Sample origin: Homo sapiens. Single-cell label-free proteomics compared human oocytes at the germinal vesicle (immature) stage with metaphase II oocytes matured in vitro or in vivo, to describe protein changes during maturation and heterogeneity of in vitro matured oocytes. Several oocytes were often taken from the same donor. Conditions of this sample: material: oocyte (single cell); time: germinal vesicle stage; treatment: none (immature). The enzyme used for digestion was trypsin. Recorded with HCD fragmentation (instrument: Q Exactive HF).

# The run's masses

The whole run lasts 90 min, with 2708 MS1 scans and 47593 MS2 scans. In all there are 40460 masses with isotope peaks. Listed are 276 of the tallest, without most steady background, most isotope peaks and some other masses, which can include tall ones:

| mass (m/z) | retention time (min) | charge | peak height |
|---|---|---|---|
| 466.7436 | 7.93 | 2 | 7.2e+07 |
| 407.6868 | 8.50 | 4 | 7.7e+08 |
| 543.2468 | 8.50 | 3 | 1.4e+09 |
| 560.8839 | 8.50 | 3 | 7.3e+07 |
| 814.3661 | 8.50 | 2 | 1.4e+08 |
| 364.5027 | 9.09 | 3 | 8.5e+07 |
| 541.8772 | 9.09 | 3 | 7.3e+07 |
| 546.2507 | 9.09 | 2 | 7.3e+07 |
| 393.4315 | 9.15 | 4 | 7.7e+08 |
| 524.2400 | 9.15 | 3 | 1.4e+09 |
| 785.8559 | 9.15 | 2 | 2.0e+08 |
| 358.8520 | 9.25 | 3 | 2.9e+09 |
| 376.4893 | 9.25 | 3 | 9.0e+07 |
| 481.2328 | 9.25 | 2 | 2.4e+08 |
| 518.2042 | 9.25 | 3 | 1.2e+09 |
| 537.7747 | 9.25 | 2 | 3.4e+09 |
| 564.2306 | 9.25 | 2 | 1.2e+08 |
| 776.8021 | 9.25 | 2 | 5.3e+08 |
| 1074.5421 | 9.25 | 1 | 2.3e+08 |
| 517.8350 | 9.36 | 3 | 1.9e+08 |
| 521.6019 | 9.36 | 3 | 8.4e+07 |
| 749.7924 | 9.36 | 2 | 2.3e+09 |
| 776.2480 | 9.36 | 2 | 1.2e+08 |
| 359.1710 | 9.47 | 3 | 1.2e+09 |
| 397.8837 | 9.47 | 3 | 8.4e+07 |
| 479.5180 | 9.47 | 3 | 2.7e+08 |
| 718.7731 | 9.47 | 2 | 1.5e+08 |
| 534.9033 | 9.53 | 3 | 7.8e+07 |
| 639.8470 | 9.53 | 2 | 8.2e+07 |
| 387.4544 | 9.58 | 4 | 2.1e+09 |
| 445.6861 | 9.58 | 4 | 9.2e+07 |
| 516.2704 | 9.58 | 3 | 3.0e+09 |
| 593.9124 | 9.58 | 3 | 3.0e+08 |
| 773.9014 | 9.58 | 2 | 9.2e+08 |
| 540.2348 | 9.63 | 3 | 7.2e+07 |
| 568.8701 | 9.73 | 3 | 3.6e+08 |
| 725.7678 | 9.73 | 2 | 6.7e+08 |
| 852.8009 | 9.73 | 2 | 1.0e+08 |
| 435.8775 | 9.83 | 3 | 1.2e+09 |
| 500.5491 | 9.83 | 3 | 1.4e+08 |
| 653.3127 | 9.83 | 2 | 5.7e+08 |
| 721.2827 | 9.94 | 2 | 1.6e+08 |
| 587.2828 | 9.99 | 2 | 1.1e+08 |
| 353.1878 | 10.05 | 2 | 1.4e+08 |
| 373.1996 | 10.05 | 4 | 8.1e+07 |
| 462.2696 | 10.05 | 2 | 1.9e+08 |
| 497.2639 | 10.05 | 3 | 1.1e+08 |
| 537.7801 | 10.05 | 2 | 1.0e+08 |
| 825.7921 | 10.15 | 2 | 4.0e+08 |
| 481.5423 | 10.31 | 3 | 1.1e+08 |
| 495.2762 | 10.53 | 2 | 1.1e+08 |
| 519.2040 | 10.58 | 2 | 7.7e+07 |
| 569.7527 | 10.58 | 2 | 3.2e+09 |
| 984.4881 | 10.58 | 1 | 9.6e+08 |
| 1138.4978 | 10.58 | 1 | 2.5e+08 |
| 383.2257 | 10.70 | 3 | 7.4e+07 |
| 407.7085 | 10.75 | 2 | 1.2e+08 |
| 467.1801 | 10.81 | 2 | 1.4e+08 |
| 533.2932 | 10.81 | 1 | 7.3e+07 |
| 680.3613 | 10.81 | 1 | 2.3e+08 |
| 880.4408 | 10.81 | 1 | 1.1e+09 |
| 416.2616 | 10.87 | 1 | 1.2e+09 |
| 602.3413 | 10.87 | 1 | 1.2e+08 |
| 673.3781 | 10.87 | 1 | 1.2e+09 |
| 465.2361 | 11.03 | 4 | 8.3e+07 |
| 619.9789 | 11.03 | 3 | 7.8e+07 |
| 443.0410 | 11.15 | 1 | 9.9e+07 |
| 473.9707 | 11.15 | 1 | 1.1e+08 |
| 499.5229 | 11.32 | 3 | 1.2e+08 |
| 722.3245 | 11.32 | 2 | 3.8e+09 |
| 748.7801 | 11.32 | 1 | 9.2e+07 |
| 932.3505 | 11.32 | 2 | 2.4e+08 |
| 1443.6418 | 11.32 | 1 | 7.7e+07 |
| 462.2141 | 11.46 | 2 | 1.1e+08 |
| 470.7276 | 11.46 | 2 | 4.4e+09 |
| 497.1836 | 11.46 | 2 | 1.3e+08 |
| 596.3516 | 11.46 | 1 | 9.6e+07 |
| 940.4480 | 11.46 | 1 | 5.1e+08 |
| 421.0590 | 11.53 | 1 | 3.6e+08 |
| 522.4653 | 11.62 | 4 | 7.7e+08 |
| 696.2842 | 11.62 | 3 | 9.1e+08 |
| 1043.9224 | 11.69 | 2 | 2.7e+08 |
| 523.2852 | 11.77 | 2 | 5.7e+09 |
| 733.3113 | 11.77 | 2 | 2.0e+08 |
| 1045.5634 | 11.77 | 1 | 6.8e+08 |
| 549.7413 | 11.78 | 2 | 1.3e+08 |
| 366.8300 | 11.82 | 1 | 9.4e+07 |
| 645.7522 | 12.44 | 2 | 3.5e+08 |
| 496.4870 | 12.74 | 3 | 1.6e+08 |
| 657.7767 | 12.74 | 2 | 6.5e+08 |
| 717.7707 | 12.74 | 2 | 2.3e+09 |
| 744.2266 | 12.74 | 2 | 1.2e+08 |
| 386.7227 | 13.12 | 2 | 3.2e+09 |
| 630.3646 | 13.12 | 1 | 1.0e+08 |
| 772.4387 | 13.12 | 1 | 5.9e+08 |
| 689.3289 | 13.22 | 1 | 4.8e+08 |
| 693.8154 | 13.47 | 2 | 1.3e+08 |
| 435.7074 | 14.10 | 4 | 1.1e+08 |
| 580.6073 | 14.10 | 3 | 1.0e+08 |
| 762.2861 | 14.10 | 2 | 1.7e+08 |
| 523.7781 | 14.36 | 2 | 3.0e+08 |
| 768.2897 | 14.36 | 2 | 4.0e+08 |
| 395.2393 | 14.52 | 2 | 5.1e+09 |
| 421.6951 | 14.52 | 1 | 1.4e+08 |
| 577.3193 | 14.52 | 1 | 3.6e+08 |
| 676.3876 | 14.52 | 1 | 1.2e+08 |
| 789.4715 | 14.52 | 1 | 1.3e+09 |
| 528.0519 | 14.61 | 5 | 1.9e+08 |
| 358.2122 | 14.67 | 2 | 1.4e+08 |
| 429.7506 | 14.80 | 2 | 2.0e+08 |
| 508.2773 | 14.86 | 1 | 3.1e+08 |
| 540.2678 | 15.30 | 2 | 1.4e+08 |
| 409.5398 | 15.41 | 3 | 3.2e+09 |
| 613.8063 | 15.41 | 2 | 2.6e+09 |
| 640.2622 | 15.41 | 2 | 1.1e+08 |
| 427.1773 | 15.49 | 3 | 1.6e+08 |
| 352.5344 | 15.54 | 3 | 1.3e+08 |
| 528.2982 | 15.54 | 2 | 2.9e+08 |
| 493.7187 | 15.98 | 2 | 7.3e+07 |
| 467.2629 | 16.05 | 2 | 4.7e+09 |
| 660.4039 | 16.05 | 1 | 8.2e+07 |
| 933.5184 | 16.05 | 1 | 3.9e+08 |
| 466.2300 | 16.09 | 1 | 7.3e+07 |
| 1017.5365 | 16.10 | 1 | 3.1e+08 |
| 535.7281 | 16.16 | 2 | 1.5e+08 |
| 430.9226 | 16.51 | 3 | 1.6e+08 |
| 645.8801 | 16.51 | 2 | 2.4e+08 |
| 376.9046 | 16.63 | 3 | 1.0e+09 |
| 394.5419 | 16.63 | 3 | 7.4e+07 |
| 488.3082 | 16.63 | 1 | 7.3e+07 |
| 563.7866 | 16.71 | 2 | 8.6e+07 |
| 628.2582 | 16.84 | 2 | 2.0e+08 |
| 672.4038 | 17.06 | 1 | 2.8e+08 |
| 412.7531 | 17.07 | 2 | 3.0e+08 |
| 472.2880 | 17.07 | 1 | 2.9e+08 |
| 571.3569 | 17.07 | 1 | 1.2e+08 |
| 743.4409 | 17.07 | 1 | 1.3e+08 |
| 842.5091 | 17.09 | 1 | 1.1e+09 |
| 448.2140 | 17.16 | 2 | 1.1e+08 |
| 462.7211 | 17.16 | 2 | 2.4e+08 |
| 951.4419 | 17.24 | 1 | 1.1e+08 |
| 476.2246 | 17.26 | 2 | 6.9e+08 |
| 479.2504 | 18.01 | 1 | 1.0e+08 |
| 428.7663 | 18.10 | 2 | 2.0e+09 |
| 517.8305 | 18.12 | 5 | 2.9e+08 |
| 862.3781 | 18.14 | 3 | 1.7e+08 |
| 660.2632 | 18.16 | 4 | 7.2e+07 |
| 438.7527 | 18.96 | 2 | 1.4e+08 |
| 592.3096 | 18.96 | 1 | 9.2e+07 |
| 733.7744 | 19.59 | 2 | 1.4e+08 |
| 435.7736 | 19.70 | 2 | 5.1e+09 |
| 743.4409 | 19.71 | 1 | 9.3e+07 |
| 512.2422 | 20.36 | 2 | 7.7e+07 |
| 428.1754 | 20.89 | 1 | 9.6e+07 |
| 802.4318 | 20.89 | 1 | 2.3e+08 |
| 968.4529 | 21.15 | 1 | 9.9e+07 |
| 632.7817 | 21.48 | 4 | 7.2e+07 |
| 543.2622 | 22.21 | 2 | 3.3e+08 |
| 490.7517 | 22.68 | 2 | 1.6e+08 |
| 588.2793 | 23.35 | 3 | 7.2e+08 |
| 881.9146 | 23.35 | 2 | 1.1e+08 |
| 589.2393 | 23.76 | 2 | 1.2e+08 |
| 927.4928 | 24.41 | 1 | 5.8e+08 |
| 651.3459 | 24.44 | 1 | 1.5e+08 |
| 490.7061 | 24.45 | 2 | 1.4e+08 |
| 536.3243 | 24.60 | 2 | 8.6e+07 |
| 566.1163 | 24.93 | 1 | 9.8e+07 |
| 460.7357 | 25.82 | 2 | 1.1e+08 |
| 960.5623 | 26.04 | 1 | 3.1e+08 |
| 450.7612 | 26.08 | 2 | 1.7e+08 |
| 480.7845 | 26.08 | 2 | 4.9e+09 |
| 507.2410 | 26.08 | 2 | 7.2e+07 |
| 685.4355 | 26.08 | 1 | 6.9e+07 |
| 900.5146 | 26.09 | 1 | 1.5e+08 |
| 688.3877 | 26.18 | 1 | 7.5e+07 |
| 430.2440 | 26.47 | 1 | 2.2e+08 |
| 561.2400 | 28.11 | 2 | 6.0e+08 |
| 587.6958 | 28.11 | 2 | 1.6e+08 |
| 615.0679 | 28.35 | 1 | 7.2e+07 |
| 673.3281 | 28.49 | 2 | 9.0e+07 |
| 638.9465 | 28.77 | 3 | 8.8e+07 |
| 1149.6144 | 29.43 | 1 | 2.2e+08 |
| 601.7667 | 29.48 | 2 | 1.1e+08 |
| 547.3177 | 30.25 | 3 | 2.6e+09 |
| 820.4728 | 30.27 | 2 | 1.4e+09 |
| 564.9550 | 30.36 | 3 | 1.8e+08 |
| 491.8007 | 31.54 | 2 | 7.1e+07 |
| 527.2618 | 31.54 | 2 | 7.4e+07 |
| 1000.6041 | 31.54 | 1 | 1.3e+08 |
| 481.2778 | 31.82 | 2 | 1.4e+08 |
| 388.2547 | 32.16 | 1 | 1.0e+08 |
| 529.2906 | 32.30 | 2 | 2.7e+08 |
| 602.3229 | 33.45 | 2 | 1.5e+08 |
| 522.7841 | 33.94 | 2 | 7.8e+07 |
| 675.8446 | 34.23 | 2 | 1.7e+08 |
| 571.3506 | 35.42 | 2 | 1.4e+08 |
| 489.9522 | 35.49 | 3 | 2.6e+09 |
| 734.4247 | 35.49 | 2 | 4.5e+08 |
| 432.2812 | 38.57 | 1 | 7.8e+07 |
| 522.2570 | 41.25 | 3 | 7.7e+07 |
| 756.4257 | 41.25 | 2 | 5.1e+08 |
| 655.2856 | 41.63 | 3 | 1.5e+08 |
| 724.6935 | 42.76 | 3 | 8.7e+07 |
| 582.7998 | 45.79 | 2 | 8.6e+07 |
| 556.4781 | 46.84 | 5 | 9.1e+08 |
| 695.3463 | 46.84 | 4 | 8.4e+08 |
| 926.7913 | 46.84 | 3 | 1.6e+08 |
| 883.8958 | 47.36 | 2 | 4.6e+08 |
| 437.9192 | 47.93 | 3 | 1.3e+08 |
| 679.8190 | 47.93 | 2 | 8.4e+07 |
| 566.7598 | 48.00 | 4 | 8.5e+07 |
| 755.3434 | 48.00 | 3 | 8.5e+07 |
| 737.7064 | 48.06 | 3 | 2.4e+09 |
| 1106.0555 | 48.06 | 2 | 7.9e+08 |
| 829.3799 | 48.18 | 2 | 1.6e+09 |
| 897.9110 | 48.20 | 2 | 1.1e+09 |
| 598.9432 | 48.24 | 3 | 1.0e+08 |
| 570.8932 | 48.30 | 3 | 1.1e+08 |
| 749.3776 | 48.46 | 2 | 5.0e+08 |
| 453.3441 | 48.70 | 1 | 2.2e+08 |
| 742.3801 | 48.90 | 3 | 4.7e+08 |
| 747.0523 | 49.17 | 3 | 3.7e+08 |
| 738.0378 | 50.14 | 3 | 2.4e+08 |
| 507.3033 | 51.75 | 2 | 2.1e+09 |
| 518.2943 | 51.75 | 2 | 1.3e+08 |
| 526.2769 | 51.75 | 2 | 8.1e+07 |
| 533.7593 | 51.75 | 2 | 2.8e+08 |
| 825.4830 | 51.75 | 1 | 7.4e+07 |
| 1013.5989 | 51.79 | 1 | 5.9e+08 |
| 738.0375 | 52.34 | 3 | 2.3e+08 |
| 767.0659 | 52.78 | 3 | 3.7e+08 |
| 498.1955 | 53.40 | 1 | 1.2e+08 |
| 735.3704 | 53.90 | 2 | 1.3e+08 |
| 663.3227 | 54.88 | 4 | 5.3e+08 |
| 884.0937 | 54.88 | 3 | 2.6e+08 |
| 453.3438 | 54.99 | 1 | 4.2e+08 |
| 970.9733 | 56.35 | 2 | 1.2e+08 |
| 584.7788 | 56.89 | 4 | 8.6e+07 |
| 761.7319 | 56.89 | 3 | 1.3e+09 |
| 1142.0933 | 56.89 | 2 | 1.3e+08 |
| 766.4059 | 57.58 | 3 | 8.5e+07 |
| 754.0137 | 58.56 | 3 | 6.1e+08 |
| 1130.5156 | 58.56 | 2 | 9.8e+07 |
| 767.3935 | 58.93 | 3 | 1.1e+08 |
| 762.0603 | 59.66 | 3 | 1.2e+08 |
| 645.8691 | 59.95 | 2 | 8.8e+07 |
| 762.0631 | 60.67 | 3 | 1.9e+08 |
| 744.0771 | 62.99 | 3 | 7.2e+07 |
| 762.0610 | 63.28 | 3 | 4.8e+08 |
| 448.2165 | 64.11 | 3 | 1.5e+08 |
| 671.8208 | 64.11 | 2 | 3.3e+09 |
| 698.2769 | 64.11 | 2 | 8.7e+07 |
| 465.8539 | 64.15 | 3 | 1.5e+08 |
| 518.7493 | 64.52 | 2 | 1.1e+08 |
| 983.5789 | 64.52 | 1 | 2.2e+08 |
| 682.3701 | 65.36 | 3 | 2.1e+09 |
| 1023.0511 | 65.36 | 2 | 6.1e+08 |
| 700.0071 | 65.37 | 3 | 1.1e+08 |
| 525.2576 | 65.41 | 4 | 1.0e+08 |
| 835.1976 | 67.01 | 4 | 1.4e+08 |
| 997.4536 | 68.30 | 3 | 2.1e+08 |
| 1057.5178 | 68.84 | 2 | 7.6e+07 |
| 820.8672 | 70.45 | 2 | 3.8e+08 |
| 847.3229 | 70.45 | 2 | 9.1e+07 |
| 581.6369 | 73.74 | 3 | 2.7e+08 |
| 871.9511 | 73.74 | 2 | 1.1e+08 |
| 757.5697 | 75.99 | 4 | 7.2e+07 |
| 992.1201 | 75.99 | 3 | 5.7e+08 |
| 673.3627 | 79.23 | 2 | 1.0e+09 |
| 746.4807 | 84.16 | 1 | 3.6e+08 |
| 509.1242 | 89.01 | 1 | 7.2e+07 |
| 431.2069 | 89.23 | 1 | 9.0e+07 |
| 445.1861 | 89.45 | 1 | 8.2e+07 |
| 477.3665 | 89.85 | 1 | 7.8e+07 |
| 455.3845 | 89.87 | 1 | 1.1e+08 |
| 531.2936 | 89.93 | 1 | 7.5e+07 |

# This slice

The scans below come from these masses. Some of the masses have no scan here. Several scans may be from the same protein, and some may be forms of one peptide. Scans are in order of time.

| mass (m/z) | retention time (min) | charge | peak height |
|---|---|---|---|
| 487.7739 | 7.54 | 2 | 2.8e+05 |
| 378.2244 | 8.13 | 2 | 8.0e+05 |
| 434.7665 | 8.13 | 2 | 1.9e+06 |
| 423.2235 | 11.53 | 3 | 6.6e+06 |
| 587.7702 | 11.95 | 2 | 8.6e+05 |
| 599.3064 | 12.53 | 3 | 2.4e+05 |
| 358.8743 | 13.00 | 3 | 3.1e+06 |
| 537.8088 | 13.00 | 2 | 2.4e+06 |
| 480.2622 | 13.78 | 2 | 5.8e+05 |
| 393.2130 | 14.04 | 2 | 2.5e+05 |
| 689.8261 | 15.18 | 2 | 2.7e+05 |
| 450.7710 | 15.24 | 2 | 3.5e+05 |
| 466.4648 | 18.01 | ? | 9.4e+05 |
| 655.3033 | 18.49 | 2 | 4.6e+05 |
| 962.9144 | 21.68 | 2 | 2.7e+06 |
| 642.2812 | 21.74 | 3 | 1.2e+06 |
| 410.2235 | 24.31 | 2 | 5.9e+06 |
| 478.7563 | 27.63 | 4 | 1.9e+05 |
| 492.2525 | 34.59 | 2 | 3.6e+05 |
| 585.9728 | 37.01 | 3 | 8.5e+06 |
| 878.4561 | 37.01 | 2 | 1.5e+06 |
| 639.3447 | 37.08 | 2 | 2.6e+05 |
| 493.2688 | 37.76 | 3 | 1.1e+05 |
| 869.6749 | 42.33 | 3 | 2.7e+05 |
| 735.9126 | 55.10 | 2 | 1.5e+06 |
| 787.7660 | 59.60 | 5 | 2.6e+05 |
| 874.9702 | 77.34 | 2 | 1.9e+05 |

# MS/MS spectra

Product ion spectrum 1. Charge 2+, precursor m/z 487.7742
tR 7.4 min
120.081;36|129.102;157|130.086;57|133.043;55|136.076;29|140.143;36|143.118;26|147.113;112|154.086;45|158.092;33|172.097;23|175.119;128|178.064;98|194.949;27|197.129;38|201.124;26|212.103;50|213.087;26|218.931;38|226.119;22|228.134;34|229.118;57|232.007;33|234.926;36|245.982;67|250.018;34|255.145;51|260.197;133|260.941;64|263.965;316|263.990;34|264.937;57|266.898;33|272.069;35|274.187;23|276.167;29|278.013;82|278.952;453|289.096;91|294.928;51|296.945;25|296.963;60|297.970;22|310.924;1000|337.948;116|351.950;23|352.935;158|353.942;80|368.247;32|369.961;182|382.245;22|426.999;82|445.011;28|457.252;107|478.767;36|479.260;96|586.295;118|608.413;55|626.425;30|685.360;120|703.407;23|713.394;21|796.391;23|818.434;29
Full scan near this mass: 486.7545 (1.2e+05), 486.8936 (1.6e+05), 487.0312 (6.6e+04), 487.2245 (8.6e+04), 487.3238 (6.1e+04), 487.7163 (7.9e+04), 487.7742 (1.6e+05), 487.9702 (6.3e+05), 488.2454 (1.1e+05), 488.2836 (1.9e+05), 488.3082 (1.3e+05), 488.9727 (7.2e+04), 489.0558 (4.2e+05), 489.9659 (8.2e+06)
Putative peptide: RDSVLAASR, probable, 90%
Protein: Inositol 1,4,5-trisphosphate-gated calcium channel ITPR1 (ITPR1, Q14643)
Assignments:
175.12  y1
703.41  y7
818.43  y8
713.39  b7
158.09  y1-NH3
478.77  parent-H2O(2+)
479.26  parent-NH3(2+)

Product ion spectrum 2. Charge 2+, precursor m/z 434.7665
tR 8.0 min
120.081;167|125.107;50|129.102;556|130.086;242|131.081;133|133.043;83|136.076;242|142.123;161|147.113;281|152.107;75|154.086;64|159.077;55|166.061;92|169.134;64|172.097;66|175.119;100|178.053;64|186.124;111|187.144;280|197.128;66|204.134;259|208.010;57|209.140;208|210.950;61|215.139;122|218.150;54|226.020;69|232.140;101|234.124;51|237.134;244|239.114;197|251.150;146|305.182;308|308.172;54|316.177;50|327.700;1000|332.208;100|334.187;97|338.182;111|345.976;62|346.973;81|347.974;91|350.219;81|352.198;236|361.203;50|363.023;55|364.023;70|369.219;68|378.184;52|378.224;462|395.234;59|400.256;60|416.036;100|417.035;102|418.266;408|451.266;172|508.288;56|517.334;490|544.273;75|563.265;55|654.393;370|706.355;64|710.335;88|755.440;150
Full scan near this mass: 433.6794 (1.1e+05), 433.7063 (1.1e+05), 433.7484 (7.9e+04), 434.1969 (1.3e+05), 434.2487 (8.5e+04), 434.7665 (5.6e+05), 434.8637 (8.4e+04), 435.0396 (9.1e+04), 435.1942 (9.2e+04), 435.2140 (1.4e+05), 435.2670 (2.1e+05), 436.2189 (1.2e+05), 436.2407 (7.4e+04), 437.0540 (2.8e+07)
Putative peptide: LTHVLTGK, confident, 99%
Protein: Stromal cell-derived factor 2-like protein 1 (SDF2L1, Q9HCN8)
Assignments:
147.11  y1
204.13  y2
305.18  y3
418.27  y4
517.33  y5
654.39  y6
327.70  y6(2+)
755.44  y7
378.22  y7(2+)
215.14  b2
352.20  b3
451.27  b4
129.10  y1-H2O
130.09  y1-NH3
186.12  y2-H2O
400.26  y4-H2O
369.22  y7-H2O(2+)
197.13  b2-H2O
334.19  b3-H2O
187.14  a2
131.08  internal TG-CO
159.08  internal TG
209.14  internal HV-CO
237.13  internal HV
239.11  internal TH
338.18  internal THV
350.22  internal HVL

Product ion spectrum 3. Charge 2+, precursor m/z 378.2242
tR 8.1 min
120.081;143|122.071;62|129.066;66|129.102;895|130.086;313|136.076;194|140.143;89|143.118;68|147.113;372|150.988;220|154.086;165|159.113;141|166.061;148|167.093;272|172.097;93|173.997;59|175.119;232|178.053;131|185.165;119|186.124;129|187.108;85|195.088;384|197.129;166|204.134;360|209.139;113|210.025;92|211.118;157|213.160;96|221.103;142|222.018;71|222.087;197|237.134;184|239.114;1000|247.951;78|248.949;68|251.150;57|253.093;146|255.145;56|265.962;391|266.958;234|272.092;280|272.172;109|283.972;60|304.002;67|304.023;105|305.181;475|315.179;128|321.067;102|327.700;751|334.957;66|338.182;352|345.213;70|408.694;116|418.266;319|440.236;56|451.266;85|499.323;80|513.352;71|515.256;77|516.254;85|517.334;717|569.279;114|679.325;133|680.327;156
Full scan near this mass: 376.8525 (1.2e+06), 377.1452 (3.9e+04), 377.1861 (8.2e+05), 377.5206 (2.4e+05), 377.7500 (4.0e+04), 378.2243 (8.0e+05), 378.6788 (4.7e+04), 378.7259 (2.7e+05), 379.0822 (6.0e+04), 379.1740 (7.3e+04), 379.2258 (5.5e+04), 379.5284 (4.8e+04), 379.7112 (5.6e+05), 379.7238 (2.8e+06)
Relative to scan 2, the neutral mass is about 113.08 Da lighter. The two peak together, so the shorter may have broken off the longer in the ion source. Recurring here: that scan's y1, y2, y3, y4, y5 and y6(2+). Moved by the same mass: scan 2's b3 to 239.11 (b2 here), b4 to 338.18 (b3 here).
Putative peptide: THVLTGK, confident, 99%
Protein: Stromal cell-derived factor 2-like protein 1 (SDF2L1, Q9HCN8)
Assignments:
147.11  y1
204.13  y2
305.18  y3
418.27  y4
517.33  y5
327.70  y6(2+)
239.11  b2
338.18  b3
451.27  b4
129.10  y1-H2O
130.09  y1-NH3
186.12  y2-H2O
187.11  y2-NH3
499.32  y5-H2O
221.10  b2-H2O
211.12  a2
185.17  internal VL-CO
209.14  internal HV-CO
213.16  internal VL
237.13  internal HV

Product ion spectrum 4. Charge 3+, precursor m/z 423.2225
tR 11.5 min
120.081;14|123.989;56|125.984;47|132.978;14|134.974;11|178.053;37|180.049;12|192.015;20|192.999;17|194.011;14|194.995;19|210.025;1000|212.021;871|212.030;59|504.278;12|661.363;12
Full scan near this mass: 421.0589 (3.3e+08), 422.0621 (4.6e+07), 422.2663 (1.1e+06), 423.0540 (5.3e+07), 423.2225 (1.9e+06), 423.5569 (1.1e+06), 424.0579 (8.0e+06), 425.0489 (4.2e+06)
Putative peptide: HHQTFLESIR, possible, 60%
Protein: ATPase family AAA domain-containing protein 3C (ATAD3C, Q5T2N8), if the peptide is right
Assignments:
504.28  y4
120.08  imm F

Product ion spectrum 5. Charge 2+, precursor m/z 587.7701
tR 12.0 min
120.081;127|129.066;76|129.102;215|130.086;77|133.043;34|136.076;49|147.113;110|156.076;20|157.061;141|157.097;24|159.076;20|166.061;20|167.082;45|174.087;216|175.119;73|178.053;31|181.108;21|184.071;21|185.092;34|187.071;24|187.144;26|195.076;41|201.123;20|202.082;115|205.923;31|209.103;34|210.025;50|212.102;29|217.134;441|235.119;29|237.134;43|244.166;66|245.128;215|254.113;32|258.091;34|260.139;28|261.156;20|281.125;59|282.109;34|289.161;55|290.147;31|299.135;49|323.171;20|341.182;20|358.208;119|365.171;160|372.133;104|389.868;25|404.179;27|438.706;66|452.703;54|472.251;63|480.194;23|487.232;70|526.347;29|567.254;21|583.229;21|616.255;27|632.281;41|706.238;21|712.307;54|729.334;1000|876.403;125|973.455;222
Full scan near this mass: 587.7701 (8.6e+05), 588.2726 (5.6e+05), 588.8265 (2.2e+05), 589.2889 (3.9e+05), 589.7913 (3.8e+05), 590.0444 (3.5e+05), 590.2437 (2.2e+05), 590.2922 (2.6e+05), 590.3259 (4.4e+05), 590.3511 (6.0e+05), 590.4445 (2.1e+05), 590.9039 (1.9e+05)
Putative peptide: NSPFPC[Carbamidomethyl]NPNK, confident, 99%
Protein: Phospholipase B1, membrane-associated (PLB1, Q6P1J6)
Assignments:
147.11  y1
261.16  y2
358.21  y3
472.25  y4
632.28  y5
729.33  y6
365.17  y6(2+)
876.40  y7
438.71  y7(2+)
973.46  y8
487.23  y8(2+)
202.08  b2
299.14  b3
129.10  y1-H2O
130.09  y1-NH3
341.18  y3-NH3
712.31  y6-NH3
184.07  b2-H2O
281.13  b3-H2O
282.11  b3-NH3
174.09  a2
157.10  internal SP-CO
167.08  internal SP-H2O
185.09  internal SP
212.10  internal NP
217.13  internal PF-CO
245.13  internal PF
258.09  internal PC[Carbamidomethyl]
372.13  internal PC[Carbamidomethyl]N
583.23  internal PC[Carbamidomethyl]NPN
616.26  internal PFPC[Carbamidomethyl]N
120.08  imm F
133.04  imm C(cam)

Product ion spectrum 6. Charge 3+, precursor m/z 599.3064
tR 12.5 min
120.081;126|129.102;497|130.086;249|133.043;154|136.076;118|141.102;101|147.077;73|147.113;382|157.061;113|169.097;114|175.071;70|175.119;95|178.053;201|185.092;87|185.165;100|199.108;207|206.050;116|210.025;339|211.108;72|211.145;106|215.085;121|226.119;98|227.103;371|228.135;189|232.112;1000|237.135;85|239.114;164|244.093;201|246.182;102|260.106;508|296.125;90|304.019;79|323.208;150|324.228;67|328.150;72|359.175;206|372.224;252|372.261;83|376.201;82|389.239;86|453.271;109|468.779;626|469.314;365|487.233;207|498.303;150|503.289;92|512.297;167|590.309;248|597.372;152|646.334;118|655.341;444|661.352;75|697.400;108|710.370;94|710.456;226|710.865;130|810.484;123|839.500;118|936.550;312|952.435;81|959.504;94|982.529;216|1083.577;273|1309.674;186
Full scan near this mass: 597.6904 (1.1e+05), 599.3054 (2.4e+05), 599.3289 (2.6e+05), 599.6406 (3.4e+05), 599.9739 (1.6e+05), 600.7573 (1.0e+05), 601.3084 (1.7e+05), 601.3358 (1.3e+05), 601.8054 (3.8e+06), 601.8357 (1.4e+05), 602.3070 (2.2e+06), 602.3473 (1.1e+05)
Putative peptide: C[Carbamidomethyl]VVQPETGDLNNPPKK, confident, 99%
Protein: Inositol 1,4,5-trisphosphate-gated calcium channel ITPR1 (ITPR1, Q14643)
Assignments:
147.11  y1
372.26  y3
469.31  y4
697.40  y6
810.48  y7
982.53  y9
1083.58  y10
1309.67  y12
655.34  y12(2+)
260.11  b2
359.18  b3
487.23  b4
129.10  y1-H2O
130.09  y1-NH3
646.33  y12-H2O(2+)
710.37  y13-H2O(2+)
133.04  a1
232.11  a2
199.11  internal PE-CO
226.12  internal QP
227.10  internal PE
228.14  internal VQ
323.21  internal PPK
328.15  internal PET

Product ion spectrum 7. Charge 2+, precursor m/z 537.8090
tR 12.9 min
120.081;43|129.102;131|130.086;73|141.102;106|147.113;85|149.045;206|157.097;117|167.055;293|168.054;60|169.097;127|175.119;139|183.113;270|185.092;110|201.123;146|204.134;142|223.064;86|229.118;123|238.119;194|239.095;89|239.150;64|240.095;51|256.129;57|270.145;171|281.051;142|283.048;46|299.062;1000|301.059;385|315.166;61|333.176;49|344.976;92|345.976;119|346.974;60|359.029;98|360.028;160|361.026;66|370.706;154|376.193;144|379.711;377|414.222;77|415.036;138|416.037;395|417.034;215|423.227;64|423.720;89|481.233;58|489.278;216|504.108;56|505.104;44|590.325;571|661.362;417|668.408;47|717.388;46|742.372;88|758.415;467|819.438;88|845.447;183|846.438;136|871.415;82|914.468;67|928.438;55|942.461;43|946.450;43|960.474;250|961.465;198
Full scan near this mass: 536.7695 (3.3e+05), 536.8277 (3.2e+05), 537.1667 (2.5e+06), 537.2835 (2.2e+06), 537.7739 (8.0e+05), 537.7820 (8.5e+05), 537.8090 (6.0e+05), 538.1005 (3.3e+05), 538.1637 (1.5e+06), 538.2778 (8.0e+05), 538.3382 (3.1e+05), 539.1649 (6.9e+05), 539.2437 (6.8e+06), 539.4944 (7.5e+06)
Putative peptide: VRDIAIMTR, probable, 90%
Protein: ATPase family AAA domain-containing protein 3C (ATAD3C, Q5T2N8)
Assignments:
175.12  y1
819.44  y7
668.41  b6
239.15  b2-NH3

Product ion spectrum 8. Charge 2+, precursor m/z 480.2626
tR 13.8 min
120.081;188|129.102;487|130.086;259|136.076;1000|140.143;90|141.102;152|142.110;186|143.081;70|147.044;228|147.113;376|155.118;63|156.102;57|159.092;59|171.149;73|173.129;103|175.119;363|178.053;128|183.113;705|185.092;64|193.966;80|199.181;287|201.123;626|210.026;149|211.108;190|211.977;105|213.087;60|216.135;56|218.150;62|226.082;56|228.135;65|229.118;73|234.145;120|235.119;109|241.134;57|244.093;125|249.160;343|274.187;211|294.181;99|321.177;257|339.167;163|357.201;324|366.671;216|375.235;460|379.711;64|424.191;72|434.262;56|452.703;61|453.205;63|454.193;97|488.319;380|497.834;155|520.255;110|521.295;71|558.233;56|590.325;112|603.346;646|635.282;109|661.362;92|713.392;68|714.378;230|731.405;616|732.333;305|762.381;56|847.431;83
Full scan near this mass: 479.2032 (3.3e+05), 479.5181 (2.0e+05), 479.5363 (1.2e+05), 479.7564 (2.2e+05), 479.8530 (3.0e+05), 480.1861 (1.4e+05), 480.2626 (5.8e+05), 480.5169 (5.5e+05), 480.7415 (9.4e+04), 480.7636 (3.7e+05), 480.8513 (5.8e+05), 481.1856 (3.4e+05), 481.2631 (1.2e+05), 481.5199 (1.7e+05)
Putative peptide: EVQDLTVR, confident, 99%
Protein: GrpE protein homolog 2, mitochondrial (GRPEL2, Q8TAA5)
Assignments:
175.12  y1
274.19  y2
375.24  y3
488.32  y4
603.35  y5
731.41  y6
229.12  b2
713.39  y6-H2O
714.38  y6-NH3
357.20  y6-H2O(2+)
211.11  b2-H2O
339.17  b3-H2O
454.19  b4-H2O
201.12  a2

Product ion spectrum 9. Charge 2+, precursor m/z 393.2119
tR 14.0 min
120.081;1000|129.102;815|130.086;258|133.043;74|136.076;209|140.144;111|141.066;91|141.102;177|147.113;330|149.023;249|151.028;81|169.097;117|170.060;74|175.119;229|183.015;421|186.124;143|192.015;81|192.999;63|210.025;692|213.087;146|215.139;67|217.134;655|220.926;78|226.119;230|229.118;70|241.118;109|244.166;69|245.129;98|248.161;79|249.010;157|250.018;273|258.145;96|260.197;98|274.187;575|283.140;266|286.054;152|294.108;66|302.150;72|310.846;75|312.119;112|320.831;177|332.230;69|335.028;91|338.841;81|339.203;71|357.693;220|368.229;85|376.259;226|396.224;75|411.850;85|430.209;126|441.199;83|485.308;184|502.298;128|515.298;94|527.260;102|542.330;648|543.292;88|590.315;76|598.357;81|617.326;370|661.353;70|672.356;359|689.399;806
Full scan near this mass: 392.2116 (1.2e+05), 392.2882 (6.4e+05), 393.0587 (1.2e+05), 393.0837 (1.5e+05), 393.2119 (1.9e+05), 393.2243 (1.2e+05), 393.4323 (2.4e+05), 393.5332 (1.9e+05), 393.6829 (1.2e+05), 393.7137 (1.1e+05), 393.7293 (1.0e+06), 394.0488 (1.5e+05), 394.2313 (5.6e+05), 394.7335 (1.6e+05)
Putative peptide: APDLDVR, likely, 70%
Protein: Oxytocin-neurophysin 1 (OXT, P01178), if the peptide is right
Assignments:
175.12  y1
274.19  y2
502.30  y4
617.33  y5
357.69  y6(2+)
169.10  b2
141.10  a2

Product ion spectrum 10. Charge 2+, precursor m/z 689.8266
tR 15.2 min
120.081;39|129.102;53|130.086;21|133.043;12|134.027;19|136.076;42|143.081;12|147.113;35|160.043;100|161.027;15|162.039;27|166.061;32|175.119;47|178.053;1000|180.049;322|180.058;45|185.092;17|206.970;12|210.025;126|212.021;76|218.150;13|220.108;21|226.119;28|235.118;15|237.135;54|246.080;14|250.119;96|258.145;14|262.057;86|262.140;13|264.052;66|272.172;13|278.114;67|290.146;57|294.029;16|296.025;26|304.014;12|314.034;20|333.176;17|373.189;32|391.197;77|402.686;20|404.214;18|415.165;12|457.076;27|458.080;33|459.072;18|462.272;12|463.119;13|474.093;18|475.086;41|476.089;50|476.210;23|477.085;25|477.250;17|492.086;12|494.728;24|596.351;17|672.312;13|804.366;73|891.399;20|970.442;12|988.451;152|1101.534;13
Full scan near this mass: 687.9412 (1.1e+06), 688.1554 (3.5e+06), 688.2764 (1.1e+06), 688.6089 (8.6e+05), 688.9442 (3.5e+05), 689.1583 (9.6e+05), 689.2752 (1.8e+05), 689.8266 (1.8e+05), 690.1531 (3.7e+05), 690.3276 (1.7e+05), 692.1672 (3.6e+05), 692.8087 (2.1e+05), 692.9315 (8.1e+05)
Putative peptide: NYLPSPC[Carbamidomethyl]QSGQK, probable, 90%
Protein: Oxytocin-neurophysin 1 (OXT, P01178) (or a close relative)
Assignments:
147.11  y1
804.37  y7
402.69  y7(2+)
891.40  y8
988.45  y9
494.73  y9(2+)
1101.53  y10
278.11  b2
391.20  b3
129.10  y1-H2O
130.09  y1-NH3
258.15  y2-NH3
970.44  y9-H2O
373.19  b3-H2O
250.12  a2
133.04  imm C(cam)
136.08  imm Y

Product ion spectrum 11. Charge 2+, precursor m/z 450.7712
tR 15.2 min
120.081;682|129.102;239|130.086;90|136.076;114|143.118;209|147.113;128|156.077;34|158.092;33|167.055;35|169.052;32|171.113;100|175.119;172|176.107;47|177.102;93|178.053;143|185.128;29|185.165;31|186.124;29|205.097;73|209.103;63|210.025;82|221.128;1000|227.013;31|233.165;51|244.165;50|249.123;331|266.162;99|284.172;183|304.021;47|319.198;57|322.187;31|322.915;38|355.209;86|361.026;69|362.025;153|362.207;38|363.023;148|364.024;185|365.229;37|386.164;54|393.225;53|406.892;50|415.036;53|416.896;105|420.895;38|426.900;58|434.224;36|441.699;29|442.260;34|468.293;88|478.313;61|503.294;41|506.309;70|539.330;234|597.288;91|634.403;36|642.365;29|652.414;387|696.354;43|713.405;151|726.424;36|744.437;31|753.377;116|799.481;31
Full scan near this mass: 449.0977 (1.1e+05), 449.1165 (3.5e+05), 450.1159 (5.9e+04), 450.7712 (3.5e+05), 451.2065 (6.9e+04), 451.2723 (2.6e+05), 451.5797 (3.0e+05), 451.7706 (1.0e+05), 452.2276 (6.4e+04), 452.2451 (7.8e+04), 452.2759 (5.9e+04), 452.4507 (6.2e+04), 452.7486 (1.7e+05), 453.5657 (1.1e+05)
Putative peptide: TFLALAHK, confident, 99%
Protein: Ubiquinone biosynthesis O-methyltransferase, mitochondrial (COQ3, Q9NZJ6)
Assignments:
147.11  y1
284.17  y2
355.21  y3
468.29  y4
539.33  y5
652.41  y6
799.48  y7
249.12  b2
362.21  b3
129.10  y1-H2O
130.09  y1-NH3
266.16  y2-H2O
221.13  a2
442.26  parent-NH3(2+)
185.13  internal LA
209.10  internal AH
322.19  internal LAH
393.23  internal ALAH
120.08  imm F

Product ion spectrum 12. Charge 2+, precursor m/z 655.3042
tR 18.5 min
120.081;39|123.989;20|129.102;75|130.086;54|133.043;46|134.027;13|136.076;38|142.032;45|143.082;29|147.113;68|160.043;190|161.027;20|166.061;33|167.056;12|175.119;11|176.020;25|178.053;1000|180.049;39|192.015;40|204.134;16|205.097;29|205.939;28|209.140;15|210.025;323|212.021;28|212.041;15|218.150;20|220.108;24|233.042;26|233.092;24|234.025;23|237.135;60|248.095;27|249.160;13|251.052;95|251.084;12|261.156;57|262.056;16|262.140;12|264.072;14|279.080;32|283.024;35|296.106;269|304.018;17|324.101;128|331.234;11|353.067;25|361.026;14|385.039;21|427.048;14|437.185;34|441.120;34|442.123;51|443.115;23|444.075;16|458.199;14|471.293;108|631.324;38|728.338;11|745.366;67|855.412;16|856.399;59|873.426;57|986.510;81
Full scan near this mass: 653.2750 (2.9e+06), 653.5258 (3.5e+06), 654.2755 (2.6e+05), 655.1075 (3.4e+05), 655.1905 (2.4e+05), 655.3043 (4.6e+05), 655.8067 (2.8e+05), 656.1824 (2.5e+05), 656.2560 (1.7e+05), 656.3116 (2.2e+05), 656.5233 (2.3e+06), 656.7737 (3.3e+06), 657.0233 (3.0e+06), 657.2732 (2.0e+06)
Putative peptide: C[Carbamidomethyl]YIQNC[Carbamidomethyl]PLGGK, confident, 99%
Protein: Oxytocin-neurophysin 1 (OXT, P01178)
Assignments:
147.11  y1
204.13  y2
261.16  y3
471.29  y5
631.32  y6
745.37  y7
873.43  y8
986.51  y9
324.10  b2
437.19  b3
129.10  y1-H2O
130.09  y1-NH3
728.34  y7-NH3
856.40  y8-NH3
133.04  a1
296.11  a2
136.08  imm Y

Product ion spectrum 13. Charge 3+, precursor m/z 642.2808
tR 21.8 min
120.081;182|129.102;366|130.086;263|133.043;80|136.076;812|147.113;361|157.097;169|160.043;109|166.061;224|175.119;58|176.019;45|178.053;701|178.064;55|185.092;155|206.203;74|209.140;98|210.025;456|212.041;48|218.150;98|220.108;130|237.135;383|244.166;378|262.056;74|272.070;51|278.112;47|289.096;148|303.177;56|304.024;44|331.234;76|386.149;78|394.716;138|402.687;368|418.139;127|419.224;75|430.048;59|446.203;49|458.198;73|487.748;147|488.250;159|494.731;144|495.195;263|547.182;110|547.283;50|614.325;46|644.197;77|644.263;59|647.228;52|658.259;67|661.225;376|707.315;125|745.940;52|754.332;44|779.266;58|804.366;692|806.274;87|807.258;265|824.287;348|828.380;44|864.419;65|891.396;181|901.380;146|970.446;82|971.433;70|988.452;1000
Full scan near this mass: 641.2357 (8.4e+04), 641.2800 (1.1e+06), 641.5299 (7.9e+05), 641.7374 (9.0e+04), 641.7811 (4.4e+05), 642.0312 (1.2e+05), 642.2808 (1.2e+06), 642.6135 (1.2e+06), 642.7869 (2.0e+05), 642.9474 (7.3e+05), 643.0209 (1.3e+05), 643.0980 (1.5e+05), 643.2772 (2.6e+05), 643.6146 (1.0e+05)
Compared with scan 10, the neutral mass is about 546.18 Da heavier. The peaks in common include scan 10's y1, y7, y7(2+), y8, y9 and y9(2+). Moved by the same mass: scan 10's b2 to 824.29 (b6 here).
Putative peptide: C[Carbamidomethyl]QEENYLPSPC[Carbamidomethyl]QSGQK, confident, 99%
Protein: Oxytocin-neurophysin 1 (OXT, P01178) (or a close relative)
Assignments:
147.11  y1
419.22  y4
547.28  y5
707.32  y6
804.37  y7
402.69  y7(2+)
891.40  y8
446.20  y8(2+)
988.45  y9
494.73  y9(2+)
289.10  b2
418.14  b3
547.18  b4
661.23  b5
824.29  b6
129.10  y1-H2O
130.09  y1-NH3
970.45  y9-H2O
971.43  y9-NH3
272.07  b2-NH3
644.20  b5-NH3
806.27  b6-H2O
807.26  b6-NH3
133.04  a1
157.10  internal PS-CO
185.09  internal PS
278.11  internal NY
386.15  internal PC[Carbamidomethyl]Q
488.25  internal NYLP
658.26  internal PC[Carbamidomethyl]QSGQ
136.08  imm Y

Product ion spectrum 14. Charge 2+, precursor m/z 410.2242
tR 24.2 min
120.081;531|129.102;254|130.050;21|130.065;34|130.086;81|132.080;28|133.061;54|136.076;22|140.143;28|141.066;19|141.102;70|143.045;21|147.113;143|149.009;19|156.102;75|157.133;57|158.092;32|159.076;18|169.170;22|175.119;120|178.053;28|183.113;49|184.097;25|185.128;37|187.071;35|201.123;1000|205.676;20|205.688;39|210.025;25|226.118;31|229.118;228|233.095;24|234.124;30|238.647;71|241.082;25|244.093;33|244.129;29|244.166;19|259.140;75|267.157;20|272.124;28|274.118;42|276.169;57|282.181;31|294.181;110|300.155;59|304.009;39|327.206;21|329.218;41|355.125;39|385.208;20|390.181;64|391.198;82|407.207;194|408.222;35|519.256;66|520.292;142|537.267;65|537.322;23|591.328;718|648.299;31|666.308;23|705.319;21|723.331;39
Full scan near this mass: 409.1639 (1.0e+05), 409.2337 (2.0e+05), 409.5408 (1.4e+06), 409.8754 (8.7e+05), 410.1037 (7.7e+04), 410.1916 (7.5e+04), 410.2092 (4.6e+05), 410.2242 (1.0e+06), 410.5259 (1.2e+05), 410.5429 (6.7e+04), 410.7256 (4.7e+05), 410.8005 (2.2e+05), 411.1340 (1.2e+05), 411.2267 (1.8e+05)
Putative peptide: DIAIMTR, confident, 98%
Protein: ATPase family AAA domain-containing protein 3C (ATAD3C, Q5T2N8)
Assignments:
175.12  y1
276.17  y2
407.21  y3
520.29  y4
591.33  y5
229.12  b2
300.16  b3
158.09  y1-NH3
259.14  y2-NH3
390.18  y3-NH3
201.12  a2
157.13  internal IA-CO
185.13  internal IA
233.10  internal MT
Probably mixed in: FKDLGEENFK, charge 3, m/z 409.54; its peaks: y1 147.11, y2 294.18, b3 391.20, y3 408.22, y4 537.27, y5 666.31, y6 723.33

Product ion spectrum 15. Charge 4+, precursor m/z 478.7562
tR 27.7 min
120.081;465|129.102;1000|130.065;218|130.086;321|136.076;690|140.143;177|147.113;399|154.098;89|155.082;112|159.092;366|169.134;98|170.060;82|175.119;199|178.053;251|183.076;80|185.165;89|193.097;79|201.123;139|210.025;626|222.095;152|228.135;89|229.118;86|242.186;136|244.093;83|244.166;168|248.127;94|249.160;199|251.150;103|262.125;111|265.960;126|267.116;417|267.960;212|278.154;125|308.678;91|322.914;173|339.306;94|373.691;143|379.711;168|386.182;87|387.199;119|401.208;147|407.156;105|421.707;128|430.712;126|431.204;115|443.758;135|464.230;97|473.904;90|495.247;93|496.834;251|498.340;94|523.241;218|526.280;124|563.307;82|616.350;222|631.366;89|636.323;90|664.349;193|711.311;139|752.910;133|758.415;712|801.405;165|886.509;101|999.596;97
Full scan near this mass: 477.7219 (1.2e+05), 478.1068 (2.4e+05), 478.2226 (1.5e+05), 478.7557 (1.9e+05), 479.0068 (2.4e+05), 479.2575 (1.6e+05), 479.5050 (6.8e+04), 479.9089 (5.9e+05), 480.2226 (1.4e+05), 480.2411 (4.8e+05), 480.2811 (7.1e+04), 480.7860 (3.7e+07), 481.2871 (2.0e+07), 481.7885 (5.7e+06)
Putative peptide: MYLNEYVLKPATEGKR, probable, 90%
Protein: ATPase family AAA domain-containing protein 3C (ATAD3C, Q5T2N8)
Assignments:
175.12  y1
758.42  y7
379.71  y7(2+)
886.51  y8
443.76  y8(2+)
999.60  y9
631.37  y11(2+)
752.91  y13(2+)
267.12  a2
407.16  internal NEY
136.08  imm Y

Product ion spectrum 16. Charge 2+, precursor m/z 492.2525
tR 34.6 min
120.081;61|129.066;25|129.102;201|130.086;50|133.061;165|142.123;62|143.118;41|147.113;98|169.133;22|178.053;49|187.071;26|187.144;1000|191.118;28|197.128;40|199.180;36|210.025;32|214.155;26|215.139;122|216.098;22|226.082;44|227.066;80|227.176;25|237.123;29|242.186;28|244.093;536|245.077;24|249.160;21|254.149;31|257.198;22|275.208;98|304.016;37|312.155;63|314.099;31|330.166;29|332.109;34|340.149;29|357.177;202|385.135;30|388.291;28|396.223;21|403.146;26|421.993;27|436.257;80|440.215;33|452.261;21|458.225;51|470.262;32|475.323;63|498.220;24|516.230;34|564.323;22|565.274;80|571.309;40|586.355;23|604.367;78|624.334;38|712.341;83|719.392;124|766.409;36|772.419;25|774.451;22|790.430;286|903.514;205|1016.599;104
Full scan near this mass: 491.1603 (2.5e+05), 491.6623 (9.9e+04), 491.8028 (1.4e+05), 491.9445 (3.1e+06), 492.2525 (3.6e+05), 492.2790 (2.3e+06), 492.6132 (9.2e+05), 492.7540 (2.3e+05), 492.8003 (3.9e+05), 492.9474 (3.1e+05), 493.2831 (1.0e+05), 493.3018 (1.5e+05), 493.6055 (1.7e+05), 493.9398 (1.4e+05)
Putative peptide: GTLFGEGFR, possible, 45%
Protein: ATPase family AAA domain-containing protein 3C (ATAD3C, Q5T2N8) (or a close relative), if the peptide is right
Assignments:
565.27  y5
712.34  y6
254.15  b3-H2O
120.08  imm F

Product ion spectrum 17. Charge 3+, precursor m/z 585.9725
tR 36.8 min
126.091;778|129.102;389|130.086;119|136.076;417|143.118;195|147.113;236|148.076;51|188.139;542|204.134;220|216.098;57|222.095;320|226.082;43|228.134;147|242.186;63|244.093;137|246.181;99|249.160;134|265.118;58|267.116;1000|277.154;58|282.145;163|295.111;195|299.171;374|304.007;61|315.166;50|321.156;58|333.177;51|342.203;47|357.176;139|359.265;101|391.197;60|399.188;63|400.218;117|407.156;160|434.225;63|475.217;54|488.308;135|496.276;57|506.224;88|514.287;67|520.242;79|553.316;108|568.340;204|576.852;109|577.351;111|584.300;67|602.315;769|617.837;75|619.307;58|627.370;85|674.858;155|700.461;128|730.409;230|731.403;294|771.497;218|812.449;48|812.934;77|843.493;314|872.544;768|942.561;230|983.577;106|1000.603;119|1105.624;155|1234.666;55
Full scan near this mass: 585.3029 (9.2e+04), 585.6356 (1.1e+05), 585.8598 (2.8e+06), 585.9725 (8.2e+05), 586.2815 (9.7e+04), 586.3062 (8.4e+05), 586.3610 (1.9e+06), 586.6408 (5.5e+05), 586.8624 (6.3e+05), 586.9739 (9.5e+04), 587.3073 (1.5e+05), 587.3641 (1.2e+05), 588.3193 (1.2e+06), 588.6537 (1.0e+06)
Against scan 15, the neutral mass is about 156.10 Da lighter. Shifted by that mass, divided by the ion's charge: that scan's y7 to 602.32 (y6 here), y8 to 730.41 (y7 here), y9 to 843.49 (y8 here), y11(2+) to 553.32 (y10(2+) here), y13(2+) to 674.86 (y12(2+) here).
Putative peptide: MYLNEYVLKPATEGK, confident, 99%
Protein: ATPase family AAA domain-containing protein 3C (ATAD3C, Q5T2N8)
Assignments:
147.11  y1
204.13  y2
333.18  y3
434.23  y4
602.32  y6
730.41  y7
843.49  y8
942.56  y9
1105.62  y10
553.32  y10(2+)
1234.67  y11
617.84  y11(2+)
674.86  y12(2+)
731.40  y13(2+)
812.93  y14(2+)
295.11  b2
129.10  y1-H2O
130.09  y1-NH3
315.17  y3-H2O
584.30  y6-H2O
267.12  a2
216.10  internal NE-CO
226.08  internal NE-H2O
228.13  internal LN
242.19  internal LK
244.09  internal NE
249.16  internal YL-CO
277.15  internal YL
357.18  internal LNE
391.20  internal YLN
399.19  internal PATE
407.16  internal NEY
506.22  internal NEYV
520.24  internal YLNE
136.08  imm Y

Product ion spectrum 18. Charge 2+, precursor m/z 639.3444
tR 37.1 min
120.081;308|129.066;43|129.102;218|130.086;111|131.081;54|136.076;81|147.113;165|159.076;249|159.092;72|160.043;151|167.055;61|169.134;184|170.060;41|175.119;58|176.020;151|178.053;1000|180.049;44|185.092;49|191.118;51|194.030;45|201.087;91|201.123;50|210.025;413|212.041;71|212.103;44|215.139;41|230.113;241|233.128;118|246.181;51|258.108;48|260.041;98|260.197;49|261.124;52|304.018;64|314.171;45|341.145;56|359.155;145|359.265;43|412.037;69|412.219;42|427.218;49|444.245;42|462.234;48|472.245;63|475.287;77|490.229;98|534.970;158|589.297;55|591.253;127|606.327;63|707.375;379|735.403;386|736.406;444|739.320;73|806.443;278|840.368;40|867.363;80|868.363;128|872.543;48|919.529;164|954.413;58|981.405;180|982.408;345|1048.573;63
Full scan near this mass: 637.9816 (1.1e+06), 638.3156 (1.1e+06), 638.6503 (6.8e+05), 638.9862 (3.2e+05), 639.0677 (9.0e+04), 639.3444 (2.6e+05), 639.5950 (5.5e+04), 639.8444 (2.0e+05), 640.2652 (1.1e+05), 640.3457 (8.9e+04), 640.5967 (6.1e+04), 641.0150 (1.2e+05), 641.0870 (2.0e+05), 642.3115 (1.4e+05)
Putative peptide: TGAELVTCGSVLK, confident, 99%
Protein: Stromal cell-derived factor 2-like protein 1 (SDF2L1, Q9HCN8)
Assignments:
147.11  y1
260.20  y2
359.27  y3
606.33  y6
707.38  y7
806.44  y8
919.53  y9
1048.57  y10
159.08  b2
230.11  b3
359.16  b4
472.25  b5
129.10  y1-H2O
130.09  y1-NH3
589.30  y6-NH3
212.10  b3-H2O
341.15  b4-H2O
131.08  a2
444.25  a5
258.11  internal GAE
314.17  internal AEL

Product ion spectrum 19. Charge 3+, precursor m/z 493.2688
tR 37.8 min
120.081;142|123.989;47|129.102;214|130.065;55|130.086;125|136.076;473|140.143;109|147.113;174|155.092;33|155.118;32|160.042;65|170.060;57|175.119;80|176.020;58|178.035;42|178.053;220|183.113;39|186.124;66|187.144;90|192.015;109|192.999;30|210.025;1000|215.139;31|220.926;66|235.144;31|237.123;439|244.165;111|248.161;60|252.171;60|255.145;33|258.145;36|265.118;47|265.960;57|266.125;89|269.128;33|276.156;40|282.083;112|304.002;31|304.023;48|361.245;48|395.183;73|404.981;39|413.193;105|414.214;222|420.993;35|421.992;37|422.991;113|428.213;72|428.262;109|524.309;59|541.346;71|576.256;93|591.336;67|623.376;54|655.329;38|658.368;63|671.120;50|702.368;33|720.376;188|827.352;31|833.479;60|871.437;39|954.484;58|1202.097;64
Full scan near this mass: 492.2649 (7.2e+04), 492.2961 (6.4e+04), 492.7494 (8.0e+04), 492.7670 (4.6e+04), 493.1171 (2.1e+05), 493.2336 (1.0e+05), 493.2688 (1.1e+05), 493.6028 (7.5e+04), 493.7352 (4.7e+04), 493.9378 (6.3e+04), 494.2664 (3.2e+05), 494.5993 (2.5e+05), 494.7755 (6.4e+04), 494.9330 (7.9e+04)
Putative peptide: HQFYPT[Dehydrated]VVYLTK, probable, 85%
Protein: E3 ubiquitin-protein ligase synoviolin (SYVN1, Q86TM6)
Assignments:
147.11  y1
248.16  y2
361.25  y3
524.31  y4
623.38  y5
266.13  b2
413.19  b3
576.26  b4
428.21  b7(2+)
954.48  b8
129.10  y1-H2O
130.09  y1-NH3
395.18  b3-H2O
120.08  imm F
136.08  imm Y

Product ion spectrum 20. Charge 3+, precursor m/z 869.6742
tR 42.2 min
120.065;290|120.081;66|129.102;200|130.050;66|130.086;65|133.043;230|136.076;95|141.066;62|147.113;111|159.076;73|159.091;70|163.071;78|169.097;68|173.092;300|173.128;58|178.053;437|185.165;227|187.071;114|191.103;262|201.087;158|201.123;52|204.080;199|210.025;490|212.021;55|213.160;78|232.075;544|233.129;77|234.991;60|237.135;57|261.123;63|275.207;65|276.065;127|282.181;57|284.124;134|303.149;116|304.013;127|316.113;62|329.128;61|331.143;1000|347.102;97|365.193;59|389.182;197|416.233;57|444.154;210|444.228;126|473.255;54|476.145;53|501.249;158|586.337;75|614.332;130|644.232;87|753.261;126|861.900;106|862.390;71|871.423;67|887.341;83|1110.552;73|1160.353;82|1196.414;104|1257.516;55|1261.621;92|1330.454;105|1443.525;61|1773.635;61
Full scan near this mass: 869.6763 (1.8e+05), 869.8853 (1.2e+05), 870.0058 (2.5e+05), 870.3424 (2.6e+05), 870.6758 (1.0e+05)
Putative peptide: C[Carbamidomethyl]AVLGLC[Carbamidomethyl]C[Carbamidomethyl]SPDGC[Carbamidomethyl]HADPAC[Carbamidomethyl]DAEAT, probable, 90%
Protein: Oxytocin-neurophysin 1 (OXT, P01178)
Assignments:
120.07  y1
191.10  y2
232.08  b2
331.14  b3
444.23  b4
501.25  b5
614.33  b6
887.34  b16(2+)
173.09  y2-H2O
133.04  a1
204.08  a2
303.15  a3
416.23  a4
473.26  a5
586.34  a6
284.12  internal ADP
316.11  internal DAE
329.13  internal PAC[Carbamidomethyl]
347.10  internal AC[Carbamidomethyl]D
444.15  internal DPAC[Carbamidomethyl]
476.15  internal C[Carbamidomethyl]DAE
644.23  internal PAC[Carbamidomethyl]DAE

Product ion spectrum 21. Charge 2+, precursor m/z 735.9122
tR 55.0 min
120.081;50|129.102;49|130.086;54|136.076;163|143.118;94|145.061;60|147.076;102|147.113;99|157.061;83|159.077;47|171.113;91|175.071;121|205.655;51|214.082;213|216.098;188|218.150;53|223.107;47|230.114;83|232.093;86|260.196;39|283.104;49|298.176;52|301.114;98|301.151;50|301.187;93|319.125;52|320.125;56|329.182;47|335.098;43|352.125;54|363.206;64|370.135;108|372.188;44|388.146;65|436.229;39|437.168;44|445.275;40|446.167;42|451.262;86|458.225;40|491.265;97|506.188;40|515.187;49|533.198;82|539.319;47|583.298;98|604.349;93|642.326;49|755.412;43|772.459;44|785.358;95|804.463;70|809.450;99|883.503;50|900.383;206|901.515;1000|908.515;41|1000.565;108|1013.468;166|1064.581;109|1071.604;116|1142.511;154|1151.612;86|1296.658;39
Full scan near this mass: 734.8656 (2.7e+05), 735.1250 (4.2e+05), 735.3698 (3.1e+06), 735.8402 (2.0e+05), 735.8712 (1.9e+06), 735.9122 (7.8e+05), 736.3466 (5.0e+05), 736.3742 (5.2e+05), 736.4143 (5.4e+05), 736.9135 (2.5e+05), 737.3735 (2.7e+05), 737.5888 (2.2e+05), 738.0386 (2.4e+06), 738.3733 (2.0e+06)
Putative peptide: VATQAVEDVLNIAK, confident, 99%
Protein: NAD kinase 2, mitochondrial (NADK2, Q4G0N4)
Assignments:
147.11  y1
218.15  y2
445.28  y4
772.46  y7
1000.57  y9
1071.60  y10
171.11  b2
129.10  y1-H2O
130.09  y1-NH3
143.12  a2
301.15  internal ATQ
372.19  internal ATQA

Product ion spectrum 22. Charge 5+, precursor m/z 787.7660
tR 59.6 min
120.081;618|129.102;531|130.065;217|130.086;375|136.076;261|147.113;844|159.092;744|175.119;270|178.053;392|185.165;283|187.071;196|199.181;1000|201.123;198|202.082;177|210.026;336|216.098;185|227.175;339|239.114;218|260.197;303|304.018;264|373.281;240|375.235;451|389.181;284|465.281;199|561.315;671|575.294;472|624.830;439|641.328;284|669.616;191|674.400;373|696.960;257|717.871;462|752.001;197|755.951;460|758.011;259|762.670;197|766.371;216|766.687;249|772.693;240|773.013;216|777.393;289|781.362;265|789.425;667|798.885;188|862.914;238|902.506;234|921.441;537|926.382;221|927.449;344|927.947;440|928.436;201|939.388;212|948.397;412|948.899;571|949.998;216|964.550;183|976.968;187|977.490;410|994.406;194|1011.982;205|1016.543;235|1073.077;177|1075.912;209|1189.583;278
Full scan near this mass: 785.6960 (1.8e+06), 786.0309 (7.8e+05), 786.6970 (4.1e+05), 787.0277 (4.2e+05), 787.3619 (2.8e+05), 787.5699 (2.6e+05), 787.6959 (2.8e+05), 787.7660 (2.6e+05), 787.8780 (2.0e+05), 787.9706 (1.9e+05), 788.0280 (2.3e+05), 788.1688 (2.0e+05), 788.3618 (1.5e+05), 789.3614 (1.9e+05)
Putative peptide: NLHTHHFPSPLSNNQEVSAFGEDGEGDDLDLWTVR with an M+1 precursor, likely, 80%
Protein: Stromal cell-derived factor 2-like protein 1 (SDF2L1, Q9HCN8), if the peptide is right
Assignments:
175.12  y1
375.24  y3
561.32  y4
674.40  y5
789.43  y6
902.51  y7
1189.58  y10
641.33  b11(2+)
798.89  b14(2+)
862.91  b15(2+)
976.97  b17(2+)
1011.98  b18-NH3(2+)
120.08  imm F
159.09  imm W

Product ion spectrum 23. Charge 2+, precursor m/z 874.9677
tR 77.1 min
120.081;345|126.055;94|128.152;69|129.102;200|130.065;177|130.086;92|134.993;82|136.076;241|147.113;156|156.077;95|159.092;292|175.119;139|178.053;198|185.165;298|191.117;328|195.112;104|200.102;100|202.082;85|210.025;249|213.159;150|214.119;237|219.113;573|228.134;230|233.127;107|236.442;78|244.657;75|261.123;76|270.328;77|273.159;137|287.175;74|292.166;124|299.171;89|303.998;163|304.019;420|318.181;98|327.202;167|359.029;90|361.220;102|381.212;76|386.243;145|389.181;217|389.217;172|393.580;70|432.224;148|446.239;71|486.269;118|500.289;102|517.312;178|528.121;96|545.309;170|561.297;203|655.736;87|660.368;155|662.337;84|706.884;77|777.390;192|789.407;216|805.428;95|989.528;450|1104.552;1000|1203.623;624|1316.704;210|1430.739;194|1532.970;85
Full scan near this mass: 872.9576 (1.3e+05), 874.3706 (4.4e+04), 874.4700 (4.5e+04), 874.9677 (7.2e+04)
Putative peptide: AFVNLVDLSEVAEVSR with an M+1 precursor, confident, 99%
Protein: Phospholipase B1, membrane-associated (PLB1, Q6P1J6)
Assignments:
175.12  y1
361.22  y3
561.30  y5
660.37  y6
789.41  y7
989.53  y9
1104.55  y10
1203.62  y11
1316.70  y12
1430.74  y13
219.11  b2
318.18  b3
432.22  b4
545.31  b5
191.12  a2
517.31  a5
185.17  internal LV-CO
213.16  internal LV
214.12  internal VN
228.13  internal NL
327.20  internal VNL
120.08  imm F

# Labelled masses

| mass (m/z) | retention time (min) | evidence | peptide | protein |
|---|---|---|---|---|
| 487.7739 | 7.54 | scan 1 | RDSVLAASR | ITPR1 |
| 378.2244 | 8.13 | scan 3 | THVLTGK | SDF2L1 |
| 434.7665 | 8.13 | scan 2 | LTHVLTGK | SDF2L1 |
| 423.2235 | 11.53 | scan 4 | HHQTFLESIR (uncertain) | ATAD3C, if the peptide is right |
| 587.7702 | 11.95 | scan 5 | NSPFPC[Carbamidomethyl]NPNK | PLB1 |
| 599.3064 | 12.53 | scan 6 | C[Carbamidomethyl]VVQPETGDLNNPPKK | ITPR1 |
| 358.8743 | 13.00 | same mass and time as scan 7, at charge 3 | VRDIAIMTR | ATAD3C |
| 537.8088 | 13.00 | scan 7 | VRDIAIMTR | ATAD3C |
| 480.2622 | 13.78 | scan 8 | EVQDLTVR | GRPEL2 |
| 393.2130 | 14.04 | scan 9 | APDLDVR (uncertain) | OXT, if the peptide is right |
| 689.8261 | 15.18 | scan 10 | NYLPSPC[Carbamidomethyl]QSGQK | OXT (or a close relative) |
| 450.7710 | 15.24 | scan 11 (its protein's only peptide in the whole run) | TFLALAHK | COQ3 (rests on one peptide) |
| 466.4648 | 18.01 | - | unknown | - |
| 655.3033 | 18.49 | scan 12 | C[Carbamidomethyl]YIQNC[Carbamidomethyl]PLGGK | OXT |
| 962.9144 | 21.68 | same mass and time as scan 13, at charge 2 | C[Carbamidomethyl]QEENYLPSPC[Carbamidomethyl]QSGQK | OXT (or a close relative) |
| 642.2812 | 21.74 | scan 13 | C[Carbamidomethyl]QEENYLPSPC[Carbamidomethyl]QSGQK | OXT (or a close relative) |
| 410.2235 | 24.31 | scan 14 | DIAIMTR | ATAD3C |
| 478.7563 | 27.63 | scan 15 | MYLNEYVLKPATEGKR | ATAD3C |
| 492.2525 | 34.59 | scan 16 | GTLFGEGFR (only a guess) | ATAD3C (or a close relative), if the peptide is right |
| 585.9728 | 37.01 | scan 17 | MYLNEYVLKPATEGK | ATAD3C |
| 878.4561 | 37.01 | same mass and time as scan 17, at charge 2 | MYLNEYVLKPATEGK | ATAD3C |
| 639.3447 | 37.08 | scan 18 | TGAELVTCGSVLK | SDF2L1 |
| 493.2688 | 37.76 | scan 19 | HQFYPT[Dehydrated]VVYLTK | SYVN1 |
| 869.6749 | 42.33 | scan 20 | C[Carbamidomethyl]AVLGLC[Carbamidomethyl]C[Carbamidomethyl]SPDGC[Carbamidomethyl]HADPAC[Carbamidomethyl]DAEAT | OXT |
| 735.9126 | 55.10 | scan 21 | VATQAVEDVLNIAK | NADK2 |
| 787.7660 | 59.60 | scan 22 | NLHTHHFPSPLSNNQEVSAFGEDGEGDDLDLWTVR with an M+1 precursor (uncertain) | SDF2L1, if the peptide is right |
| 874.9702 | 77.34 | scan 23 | AFVNLVDLSEVAEVSR with an M+1 precursor | PLB1 |

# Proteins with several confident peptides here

- Scans 1 and 6: 2 peptides of Inositol 1,4,5-trisphosphate-gated calcium channel ITPR1 (ITPR1, Q14643). These scans cover residues 37-52 and 1596-1604 of its 2758 residues.
- Scans 2, 3 and 18: 3 peptides of Stromal cell-derived factor 2-like protein 1 (SDF2L1, Q9HCN8). These scans cover residues 31-43 and 106-113 of its 221 residues. Scan 22 may belong here too.
- Scans 5 and 23: 2 peptides of Phospholipase B1, membrane-associated (PLB1, Q6P1J6). These scans cover residues 43-52 and 210-225 of its 1458 residues.
- Scans 7, 14, 15 and 17: 4 peptides of ATPase family AAA domain-containing protein 3C (ATAD3C, Q5T2N8). These scans cover residues 153-161 and 312-327 of its 411 residues. Scans 4 and 16 may belong here too.
- Scans 10, 12, 13 and 20: 4 peptides of Oxytocin-neurophysin 1 (OXT, P01178). These scans cover residues 20-30, 75-90 and 98-121 of its 125 residues. 2 of the peptides could also come from a close relative. Scan 9 may belong here too.